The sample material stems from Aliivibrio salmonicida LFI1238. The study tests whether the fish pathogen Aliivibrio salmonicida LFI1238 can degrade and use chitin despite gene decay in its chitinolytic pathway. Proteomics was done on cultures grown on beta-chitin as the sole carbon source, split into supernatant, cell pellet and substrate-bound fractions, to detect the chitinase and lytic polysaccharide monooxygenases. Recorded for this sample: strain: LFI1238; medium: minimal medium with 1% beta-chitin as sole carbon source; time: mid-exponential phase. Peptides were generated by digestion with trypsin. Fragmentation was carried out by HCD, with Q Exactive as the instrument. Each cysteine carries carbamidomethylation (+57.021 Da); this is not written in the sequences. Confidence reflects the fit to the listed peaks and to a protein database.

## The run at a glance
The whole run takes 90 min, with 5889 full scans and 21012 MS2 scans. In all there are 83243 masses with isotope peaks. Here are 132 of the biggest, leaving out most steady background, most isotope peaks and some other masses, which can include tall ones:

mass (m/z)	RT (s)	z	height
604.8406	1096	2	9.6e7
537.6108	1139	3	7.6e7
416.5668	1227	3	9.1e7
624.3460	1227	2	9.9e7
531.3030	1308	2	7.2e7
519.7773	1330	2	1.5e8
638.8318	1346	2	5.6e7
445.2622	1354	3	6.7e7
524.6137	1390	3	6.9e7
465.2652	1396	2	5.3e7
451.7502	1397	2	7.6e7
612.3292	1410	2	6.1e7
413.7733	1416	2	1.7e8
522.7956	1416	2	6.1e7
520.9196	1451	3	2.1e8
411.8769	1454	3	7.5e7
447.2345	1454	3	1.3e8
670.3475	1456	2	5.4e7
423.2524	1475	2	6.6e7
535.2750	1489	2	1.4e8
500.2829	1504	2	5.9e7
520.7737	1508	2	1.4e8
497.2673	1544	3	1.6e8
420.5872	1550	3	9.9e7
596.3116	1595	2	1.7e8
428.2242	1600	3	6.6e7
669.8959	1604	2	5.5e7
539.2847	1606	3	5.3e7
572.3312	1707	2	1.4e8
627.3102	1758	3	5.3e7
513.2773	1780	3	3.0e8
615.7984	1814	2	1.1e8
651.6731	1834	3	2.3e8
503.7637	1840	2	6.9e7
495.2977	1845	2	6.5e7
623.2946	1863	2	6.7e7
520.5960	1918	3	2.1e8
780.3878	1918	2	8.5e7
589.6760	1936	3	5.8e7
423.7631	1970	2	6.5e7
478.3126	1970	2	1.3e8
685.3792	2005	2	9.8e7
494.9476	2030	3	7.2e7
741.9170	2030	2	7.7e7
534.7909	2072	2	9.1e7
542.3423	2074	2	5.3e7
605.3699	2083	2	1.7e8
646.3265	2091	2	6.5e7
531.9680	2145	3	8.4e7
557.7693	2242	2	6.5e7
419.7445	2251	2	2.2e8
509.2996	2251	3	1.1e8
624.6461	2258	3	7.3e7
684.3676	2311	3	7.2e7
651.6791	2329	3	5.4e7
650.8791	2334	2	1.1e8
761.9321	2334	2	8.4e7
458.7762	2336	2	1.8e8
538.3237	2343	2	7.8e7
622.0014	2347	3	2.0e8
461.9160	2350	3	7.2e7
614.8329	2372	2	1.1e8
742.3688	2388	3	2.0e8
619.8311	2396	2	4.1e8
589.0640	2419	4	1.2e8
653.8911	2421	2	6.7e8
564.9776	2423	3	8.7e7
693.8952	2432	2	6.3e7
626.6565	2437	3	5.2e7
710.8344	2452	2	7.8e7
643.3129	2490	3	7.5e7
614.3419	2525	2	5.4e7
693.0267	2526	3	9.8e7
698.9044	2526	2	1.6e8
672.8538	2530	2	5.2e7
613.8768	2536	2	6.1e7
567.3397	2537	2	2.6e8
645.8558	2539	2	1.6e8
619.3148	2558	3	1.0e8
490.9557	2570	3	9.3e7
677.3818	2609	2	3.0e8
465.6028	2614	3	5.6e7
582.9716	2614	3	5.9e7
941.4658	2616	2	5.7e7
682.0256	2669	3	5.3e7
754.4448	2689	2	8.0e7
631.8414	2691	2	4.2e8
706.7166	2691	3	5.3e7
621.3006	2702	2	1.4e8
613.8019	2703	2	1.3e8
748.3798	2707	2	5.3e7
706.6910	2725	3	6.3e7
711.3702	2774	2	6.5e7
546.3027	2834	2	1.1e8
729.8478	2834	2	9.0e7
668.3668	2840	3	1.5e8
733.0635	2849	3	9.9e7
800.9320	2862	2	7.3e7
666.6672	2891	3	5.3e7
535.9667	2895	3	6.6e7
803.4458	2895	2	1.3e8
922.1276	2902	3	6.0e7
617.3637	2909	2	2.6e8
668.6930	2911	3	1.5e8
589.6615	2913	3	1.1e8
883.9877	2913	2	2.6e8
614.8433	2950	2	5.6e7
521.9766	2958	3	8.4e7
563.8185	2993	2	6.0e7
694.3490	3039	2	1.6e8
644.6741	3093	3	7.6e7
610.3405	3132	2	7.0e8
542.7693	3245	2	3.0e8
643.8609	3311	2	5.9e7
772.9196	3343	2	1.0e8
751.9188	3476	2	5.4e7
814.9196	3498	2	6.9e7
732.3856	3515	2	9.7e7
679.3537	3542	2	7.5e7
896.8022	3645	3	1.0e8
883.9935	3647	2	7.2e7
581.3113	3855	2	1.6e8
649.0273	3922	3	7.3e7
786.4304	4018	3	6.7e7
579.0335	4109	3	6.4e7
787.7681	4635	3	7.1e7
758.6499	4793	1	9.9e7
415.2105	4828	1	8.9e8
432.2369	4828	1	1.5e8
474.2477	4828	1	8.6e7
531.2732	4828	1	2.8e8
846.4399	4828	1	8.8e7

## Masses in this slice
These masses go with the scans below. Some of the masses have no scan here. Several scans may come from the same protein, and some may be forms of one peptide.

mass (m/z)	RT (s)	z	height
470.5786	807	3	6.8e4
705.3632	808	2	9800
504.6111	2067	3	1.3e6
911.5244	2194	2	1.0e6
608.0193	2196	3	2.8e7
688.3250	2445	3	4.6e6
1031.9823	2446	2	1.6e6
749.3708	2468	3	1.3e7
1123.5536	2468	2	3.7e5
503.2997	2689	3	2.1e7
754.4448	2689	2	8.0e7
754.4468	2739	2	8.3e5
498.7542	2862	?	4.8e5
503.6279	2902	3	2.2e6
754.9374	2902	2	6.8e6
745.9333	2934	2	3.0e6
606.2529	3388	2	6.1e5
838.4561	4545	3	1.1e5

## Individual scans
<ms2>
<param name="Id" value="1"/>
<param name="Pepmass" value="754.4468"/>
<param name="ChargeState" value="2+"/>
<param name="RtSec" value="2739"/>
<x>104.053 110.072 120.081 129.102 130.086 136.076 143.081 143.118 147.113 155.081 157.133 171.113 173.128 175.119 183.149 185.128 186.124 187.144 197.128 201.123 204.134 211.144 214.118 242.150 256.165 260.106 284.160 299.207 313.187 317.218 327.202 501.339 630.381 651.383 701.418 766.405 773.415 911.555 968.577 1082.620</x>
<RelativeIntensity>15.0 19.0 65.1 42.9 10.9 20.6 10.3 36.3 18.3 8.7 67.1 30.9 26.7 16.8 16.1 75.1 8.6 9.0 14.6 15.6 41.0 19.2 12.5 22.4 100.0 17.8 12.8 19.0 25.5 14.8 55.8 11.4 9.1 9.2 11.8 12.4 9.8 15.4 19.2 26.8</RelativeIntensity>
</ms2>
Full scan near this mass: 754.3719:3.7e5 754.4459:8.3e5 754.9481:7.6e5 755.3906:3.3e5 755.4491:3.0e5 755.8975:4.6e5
Candidate peptides: {"AIAAVNGPIAEALIGK": 0.99}
From: Enolase (eno, B6EKL8)
Peak labels:
147.113,y1 +K
204.134,y2 +G
317.218,y3 +I
501.339,y5 +AL
630.381,y6 +E
701.418,y7 +A
911.555,y9 +PI
968.577,y10 +G
1082.620,y11 +N
185.128,b2 +AI
256.165,b3 +A
327.202,b4 +A
129.102,y1-H2O
130.086,y1-NH3
186.124,y2-H2O
299.207,y3-H2O
157.133,a2
143.081,int AA
143.118,int AV-CO
155.081,int GP
171.113,int AV
183.149,int PI-CO
211.144,int PI
214.118,int VN
242.150,int AAV

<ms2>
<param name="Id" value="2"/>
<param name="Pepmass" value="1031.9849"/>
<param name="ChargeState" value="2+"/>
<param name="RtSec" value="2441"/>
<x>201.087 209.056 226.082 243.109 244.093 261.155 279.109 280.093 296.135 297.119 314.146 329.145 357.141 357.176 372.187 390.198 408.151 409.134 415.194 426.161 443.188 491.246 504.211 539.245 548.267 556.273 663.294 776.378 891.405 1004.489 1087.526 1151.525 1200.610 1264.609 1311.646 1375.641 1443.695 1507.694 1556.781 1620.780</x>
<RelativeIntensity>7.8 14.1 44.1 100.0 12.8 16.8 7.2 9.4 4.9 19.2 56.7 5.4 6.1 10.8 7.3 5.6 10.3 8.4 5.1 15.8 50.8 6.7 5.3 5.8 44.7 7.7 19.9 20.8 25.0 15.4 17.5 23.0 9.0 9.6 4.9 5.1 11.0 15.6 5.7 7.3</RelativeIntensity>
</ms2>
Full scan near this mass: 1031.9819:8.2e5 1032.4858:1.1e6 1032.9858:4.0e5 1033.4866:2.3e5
Candidate peptides: {"NQAEIDQIM(+15.99)IDLDGTENK": 0.99}
From: Enolase (eno, B6EKL8)
Peak labels:
261.155,y2 +NK
390.198,y3 +E
491.246,y4 +T
548.267,y5 +G
663.294,y6 +D
776.378,y7 +L
891.405,y8 +D
1004.489,y9 +I
1151.525,y10 +M(+15.99)
1264.609,y11 +I
1507.694,y13 +DQ
1620.780,y14 +I
243.109,b2 +NQ
314.146,b3 +A
443.188,b4 +E
556.273,b5 +I
372.187,y3-H2O
1087.526,y10-CH4SO
1200.610,y11-CH4SO
1375.641,y12-NH3
1443.695,y13-CH4SO
1556.781,y14-CH4SO
226.082,b2-NH3
296.135,b3-H2O
297.119,b3-NH3
426.161,b4-NH3
539.245,b5-NH3
415.194,a4
201.087,int AE
244.093,int DQ
329.145,int QAE
357.176,int IDQ
504.211,int DQIM(+15.99)

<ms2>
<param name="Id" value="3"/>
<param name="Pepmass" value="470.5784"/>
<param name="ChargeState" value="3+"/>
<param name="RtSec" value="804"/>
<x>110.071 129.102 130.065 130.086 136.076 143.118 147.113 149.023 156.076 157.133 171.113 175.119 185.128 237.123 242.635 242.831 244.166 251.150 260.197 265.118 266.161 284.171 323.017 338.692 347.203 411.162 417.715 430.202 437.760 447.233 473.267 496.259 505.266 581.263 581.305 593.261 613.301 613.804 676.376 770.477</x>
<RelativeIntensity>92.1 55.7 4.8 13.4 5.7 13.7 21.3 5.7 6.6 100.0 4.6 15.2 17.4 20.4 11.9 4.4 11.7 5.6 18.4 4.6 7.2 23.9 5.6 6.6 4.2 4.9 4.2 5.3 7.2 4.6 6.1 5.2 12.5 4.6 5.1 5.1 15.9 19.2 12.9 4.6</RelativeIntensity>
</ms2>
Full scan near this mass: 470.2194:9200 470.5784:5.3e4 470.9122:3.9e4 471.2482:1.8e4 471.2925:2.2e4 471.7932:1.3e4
Candidate peptides: {"ALSEHGVM(+15.99)TAIHK": 0.90}
From: GMP reductase (guaC, B6ERC3)
Peak labels:
147.113,y1 +K
284.171,y2 +H
505.266,y9++
613.301,y11++ +SE
185.128,b2 +AL
129.102,y1-H2O
130.086,y1-NH3
266.161,y2-H2O
473.267,y9-CH4SO++
496.259,y9-H2O++
581.305,y11-CH4SO++
157.133,a2
244.166,a3
251.150,int IH
411.162,int SEHG
110.071,immonium H
613.804,y11++ iso1

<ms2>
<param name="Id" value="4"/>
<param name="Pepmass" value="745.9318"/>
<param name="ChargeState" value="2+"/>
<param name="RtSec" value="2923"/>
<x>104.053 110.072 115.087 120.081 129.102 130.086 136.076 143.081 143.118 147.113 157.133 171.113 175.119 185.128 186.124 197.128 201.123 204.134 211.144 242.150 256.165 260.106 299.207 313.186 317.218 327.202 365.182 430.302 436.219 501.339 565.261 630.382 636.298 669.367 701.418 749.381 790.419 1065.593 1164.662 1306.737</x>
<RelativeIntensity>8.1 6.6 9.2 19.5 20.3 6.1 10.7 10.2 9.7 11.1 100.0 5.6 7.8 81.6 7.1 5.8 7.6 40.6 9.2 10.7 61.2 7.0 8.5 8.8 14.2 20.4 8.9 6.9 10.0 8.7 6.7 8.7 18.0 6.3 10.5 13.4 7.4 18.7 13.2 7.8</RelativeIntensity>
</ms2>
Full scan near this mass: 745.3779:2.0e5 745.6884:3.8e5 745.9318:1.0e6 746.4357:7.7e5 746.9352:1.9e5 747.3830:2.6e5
Compared with scan 1, this peptide measures about 17.03 Da lighter. Shared peaks include that scan's b3, b4, y1, y2, y3, y5, y6 and y7. Moved by the same mass: scan 1's y11 to 1065.593.
Candidate peptides: {"AIAAVN(-17.03)GPIAEALIGK": 0.70}
From: Enolase (eno, B6EKL8), if the peptide is right
Peak labels:
147.113,y1 +K
204.134,y2 +G
317.218,y3 +I
430.302,y4 +L
501.339,y5 +A
630.382,y6 +E
701.418,y7 +A
1065.593,y11
1164.662,y12 +V
1306.737,y14 +AA
185.128,b2 +AI
256.165,b3 +A
327.202,b4 +A
129.102,y1-H2O
130.086,y1-NH3
186.124,y2-H2O
299.207,y3-H2O
157.133,a2
115.087,int AA-CO
143.081,int AA
143.118,int AV-CO
171.113,int AV
211.144,int PI
242.150,int AAV
365.182,int N(-17.03)GPI

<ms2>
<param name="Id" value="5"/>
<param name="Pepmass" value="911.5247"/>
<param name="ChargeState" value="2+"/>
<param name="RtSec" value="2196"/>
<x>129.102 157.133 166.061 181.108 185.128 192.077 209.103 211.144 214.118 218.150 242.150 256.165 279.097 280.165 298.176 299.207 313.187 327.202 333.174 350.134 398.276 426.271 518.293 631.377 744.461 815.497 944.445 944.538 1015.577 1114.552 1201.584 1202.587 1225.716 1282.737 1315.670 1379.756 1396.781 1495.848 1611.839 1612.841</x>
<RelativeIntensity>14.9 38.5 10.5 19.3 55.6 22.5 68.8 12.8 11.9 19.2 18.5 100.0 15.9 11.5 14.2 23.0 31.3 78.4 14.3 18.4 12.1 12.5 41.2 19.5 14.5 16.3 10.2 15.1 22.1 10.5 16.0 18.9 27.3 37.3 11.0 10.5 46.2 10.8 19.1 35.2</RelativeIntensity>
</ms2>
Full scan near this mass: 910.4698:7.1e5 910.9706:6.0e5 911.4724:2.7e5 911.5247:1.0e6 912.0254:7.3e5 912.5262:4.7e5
Compared with scan 1, the neutral mass is about 314.16 Da heavier. The peaks in common include scan 1's b2, b3 and b4. Shifted by that mass: scan 1's y2 to 518.293 (y5 here), y3 to 631.377 (y6 here), y5 to 815.497 (y8 here), y6 to 944.538 (y9 here), y7 to 1015.577 (y10 here).
Candidate peptides: {"AIAAVNGPIAEALIGKDAK": 0.99}
From: Enolase (eno, B6EKL8)
Peak labels:
218.150,y2 +AK
333.174,y3 +D
518.293,y5 +GK
631.377,y6 +I
744.461,y7 +L
815.497,y8 +A
944.538,y9 +E
1015.577,y10 +A
1225.716,y12 +PI
1282.737,y13 +G
1396.781,y14 +N
1495.848,y15 +V
185.128,b2 +AI
256.165,b3 +A
327.202,b4 +A
426.271,b5 +V
129.102,y1-H2O
1379.756,y14-NH3
157.133,a2
299.207,a4
398.276,a5
211.144,int PI
214.118,int VN
242.150,int AAV
Probably mixed in: AHPSLLSGLSVEYYGAR, 2+, precursor 910.47. Ions: b2 209.103, y8 944.445, y10 1114.552, y11 1201.584, y15 1611.839

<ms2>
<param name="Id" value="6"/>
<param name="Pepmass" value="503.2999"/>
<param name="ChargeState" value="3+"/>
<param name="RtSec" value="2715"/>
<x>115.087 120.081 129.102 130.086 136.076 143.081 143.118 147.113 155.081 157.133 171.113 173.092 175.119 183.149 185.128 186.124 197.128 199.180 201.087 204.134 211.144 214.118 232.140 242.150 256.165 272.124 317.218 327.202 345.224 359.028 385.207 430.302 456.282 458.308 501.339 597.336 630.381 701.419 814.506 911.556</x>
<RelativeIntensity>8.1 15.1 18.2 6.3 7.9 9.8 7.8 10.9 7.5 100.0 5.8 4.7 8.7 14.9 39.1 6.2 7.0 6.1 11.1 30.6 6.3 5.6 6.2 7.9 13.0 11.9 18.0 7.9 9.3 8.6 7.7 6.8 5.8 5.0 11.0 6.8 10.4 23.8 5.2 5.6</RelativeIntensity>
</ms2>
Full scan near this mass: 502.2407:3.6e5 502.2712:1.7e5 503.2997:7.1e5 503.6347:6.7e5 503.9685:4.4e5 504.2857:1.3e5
Same neutral mass as scan 1, at another charge and at about the same time. Shared peaks include scan 1's b4, y1, y2, y3, y5, y6, y7 and y9.
Candidate peptides: {"AIAAVNGPIAEALIGK": 0.99}
From: Enolase (eno, B6EKL8)
Peak labels:
147.113,y1 +K
204.134,y2 +G
317.218,y3 +I
430.302,y4 +L
501.339,y5 +A
630.381,y6 +E
701.419,y7 +A
814.506,y8 +I
911.556,y9 +P
456.282,y9++
185.128,b2 +AI
256.165,b3 +A
327.202,b4 +A
597.336,b7 +VNG
129.102,y1-H2O
130.086,y1-NH3
186.124,y2-H2O
157.133,a2
115.087,int AA-CO
143.081,int AA
143.118,int AV-CO
155.081,int GP
171.113,int AV
173.092,int AE-CO
183.149,int PI-CO
201.087,int AE
211.144,int PI
214.118,int VN
242.150,int AAV
272.124,int AEA
385.207,int IAEA

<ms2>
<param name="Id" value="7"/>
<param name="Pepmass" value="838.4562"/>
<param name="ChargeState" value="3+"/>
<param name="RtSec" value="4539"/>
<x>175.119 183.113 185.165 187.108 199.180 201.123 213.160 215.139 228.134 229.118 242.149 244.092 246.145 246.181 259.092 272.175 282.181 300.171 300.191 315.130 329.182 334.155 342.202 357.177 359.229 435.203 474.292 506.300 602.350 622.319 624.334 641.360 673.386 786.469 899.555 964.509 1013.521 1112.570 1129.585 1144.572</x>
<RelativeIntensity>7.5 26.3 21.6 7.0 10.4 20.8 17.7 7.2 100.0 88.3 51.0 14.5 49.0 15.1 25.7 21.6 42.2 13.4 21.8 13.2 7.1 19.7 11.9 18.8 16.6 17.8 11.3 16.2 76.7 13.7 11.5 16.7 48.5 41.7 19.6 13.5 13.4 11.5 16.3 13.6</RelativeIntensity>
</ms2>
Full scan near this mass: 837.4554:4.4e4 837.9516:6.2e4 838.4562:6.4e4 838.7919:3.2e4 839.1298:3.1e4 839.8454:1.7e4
Candidate peptides: {"VISAGNVVTGDMVEELILAGADIVK": 0.90}
From: GMP reductase (guaC, B6ERC3)
Peak labels:
246.181,y2 +VK
474.292,y4 +DI
602.350,y6 +GA
673.386,y7 +A
786.469,y8 +L
899.555,y9 +I
213.160,b2 +VI
300.191,b3 +S
641.360,b7
1013.521,b11
1144.572,b12 +M
282.181,b3-H2O
624.334,b7-NH3
185.165,a2
242.149,int LAG
244.092,int GAD
315.130,int AGAD
329.182,int ISAG
357.177,int GADI

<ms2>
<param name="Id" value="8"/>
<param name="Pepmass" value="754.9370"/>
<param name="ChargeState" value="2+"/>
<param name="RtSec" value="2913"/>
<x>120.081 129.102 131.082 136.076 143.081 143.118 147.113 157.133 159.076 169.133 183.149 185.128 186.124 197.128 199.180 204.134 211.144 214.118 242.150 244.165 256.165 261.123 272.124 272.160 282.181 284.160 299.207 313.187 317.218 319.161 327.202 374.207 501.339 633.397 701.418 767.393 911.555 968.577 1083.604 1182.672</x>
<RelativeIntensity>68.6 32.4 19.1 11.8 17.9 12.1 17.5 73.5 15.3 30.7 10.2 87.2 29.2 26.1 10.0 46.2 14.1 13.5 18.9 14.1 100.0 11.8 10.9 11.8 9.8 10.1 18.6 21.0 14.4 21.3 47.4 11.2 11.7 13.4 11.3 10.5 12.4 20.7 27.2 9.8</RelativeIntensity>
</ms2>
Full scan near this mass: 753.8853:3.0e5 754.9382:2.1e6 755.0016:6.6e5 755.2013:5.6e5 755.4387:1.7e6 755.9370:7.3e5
Compared with scan 1, this peptide measures about 0.98 Da heavier. The peaks in common include scan 1's b4, y1, y2, y3, y5, y7, y9 and y10. Shifted by that mass: that scan's y11 to 1083.604.
Candidate peptides: {"AIAAVN(+0.98)GPIAEALIGK": 0.99}
From: Enolase (eno, B6EKL8)
Peak labels:
147.113,y1 +K
204.134,y2 +G
317.218,y3 +I
501.339,y5 +AL
701.418,y7 +AE
911.555,y9 +PI
968.577,y10 +G
1083.604,y11 +N(+0.98)
1182.672,y12 +V
185.128,b2 +AI
256.165,b3 +A
327.202,b4 +A
129.102,y1-H2O
186.124,y2-H2O
299.207,y3-H2O
157.133,a2
143.081,int AA
183.149,int PI-CO
211.144,int PI
242.150,int AAV
272.124,int VN(+0.98)G
282.181,int PIA

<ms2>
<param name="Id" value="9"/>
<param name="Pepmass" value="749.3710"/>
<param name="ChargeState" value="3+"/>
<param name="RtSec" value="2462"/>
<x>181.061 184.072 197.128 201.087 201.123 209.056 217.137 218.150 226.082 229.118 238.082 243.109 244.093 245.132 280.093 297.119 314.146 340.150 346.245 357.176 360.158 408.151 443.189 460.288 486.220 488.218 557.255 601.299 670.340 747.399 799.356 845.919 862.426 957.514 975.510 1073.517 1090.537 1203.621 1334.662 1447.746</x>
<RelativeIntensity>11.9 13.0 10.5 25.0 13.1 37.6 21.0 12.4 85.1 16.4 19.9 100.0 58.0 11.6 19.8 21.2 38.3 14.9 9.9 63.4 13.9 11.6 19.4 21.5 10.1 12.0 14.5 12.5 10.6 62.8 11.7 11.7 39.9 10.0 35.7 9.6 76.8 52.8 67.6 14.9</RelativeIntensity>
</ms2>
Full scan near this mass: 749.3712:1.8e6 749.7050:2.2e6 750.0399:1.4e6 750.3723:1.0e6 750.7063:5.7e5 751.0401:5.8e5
Compared with scan 2, the neutral mass is about 183.14 Da heavier. The peaks in common include scan 2's b2, b3 and b4. Shifted by that mass: scan 2's y10 to 1334.662 (y12 here), y11 to 1447.746 (y13 here).
Candidate peptides: {"NQAEIDQIMIDLDGTENKAK": 0.99}
From: Enolase (eno, B6EKL8)
Peak labels:
218.150,y2 +AK
346.245,y3 +K
460.288,y4 +N
747.399,y7 +GTE
862.426,y8 +D
975.510,y9 +L
1090.537,y10 +D
1203.621,y11 +I
1334.662,y12 +M
1447.746,y13 +I
845.919,y15++ +DQ
243.109,b2 +NQ
314.146,b3 +A
443.189,b4 +E
799.356,b7 +IDQ
201.123,y2-NH3
1073.517,y10-NH3
226.082,b2-NH3
297.119,b3-NH3
201.087,int AE
217.137,int IM-CO
229.118,int ID
244.093,int DQ
245.132,int IM
357.176,int IDQ
360.158,int MID
486.220,int EIDQ
488.218,int DQIM

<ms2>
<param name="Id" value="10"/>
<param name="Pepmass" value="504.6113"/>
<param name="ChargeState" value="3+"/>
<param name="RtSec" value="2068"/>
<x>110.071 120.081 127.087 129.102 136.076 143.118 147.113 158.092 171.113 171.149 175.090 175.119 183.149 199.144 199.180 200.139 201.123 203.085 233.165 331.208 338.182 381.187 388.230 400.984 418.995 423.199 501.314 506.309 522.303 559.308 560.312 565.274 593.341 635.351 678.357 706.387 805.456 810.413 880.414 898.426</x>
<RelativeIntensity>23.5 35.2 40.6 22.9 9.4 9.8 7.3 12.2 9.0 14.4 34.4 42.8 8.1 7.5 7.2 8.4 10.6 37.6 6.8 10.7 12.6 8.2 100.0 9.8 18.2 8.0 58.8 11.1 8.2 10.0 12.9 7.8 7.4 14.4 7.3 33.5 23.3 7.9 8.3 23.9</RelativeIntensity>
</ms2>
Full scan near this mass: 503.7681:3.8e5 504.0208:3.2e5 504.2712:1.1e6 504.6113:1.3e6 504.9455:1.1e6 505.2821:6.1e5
Candidate peptides: {"GSVHTTISDILGGVR": 0.90}
From: GMP reductase (guaC, B6ERC3)
Peak labels:
175.119,y1 +R
331.208,y3 +GV
388.230,y4 +G
501.314,y5 +L
381.187,b4
898.426,b9
158.092,y1-NH3
565.274,b6-H2O
678.357,b7-H2O
880.414,b9-H2O
143.118,int LG-CO
171.113,int LG
201.123,int IS
338.182,int VHT
110.071,immonium H
Probably mixed in: AMVAEFLAR, 2+, precursor 504.27. Ions: b2 203.085, y4 506.309, y5 635.351, y6 706.387, y7 805.456

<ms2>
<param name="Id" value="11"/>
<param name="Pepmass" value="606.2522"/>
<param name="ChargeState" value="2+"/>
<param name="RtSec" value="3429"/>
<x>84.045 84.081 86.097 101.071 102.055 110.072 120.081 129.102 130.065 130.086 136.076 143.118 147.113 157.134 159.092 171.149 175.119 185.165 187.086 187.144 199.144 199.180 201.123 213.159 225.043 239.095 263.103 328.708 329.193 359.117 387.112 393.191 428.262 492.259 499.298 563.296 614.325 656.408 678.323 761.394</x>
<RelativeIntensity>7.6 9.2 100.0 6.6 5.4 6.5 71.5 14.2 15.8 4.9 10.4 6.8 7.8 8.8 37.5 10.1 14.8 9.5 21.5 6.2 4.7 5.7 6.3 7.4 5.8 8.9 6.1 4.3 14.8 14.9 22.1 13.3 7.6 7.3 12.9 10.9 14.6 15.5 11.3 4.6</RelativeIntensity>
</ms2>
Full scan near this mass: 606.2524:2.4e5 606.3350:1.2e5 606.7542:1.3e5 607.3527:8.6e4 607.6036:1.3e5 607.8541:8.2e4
Candidate peptides: no confident match

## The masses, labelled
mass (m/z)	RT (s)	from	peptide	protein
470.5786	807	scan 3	ALSEHGVM(+15.99)TAIHK	guaC
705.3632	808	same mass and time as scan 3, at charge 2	ALSEHGVM(+15.99)TAIHK	guaC
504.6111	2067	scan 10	GSVHTTISDILGGVR	guaC
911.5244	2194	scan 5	AIAAVNGPIAEALIGKDAK	eno
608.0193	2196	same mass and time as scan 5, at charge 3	AIAAVNGPIAEALIGKDAK	eno
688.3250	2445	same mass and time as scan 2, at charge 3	NQAEIDQIM(+15.99)IDLDGTENK	eno
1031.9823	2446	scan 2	NQAEIDQIM(+15.99)IDLDGTENK	eno
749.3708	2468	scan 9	NQAEIDQIMIDLDGTENKAK	eno
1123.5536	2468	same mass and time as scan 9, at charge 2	NQAEIDQIMIDLDGTENKAK	eno
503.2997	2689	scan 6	AIAAVNGPIAEALIGK	eno
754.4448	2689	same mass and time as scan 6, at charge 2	AIAAVNGPIAEALIGK	eno
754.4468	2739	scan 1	AIAAVNGPIAEALIGK	eno
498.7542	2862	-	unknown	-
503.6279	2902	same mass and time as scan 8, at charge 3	AIAAVN(+0.98)GPIAEALIGK	eno
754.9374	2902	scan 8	AIAAVN(+0.98)GPIAEALIGK	eno
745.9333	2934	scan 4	AIAAVN(-17.03)GPIAEALIGK (uncertain)	eno, if the peptide is right
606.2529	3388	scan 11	unknown	-
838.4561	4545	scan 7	VISAGNVVTGDMVEELILAGADIVK	guaC

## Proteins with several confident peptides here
- Scans 1, 2, 5, 6, 8 and 9: 4 peptides of Enolase (eno, B6EKL8). These scans cover residues 67-105 of its 432 residues. Scan 4 may belong here too.
- Scans 3, 7 and 10: 3 peptides of GMP reductase (guaC, B6ERC3). These scans cover residues 65-77, 153-177 and 299-313 of its 347 residues.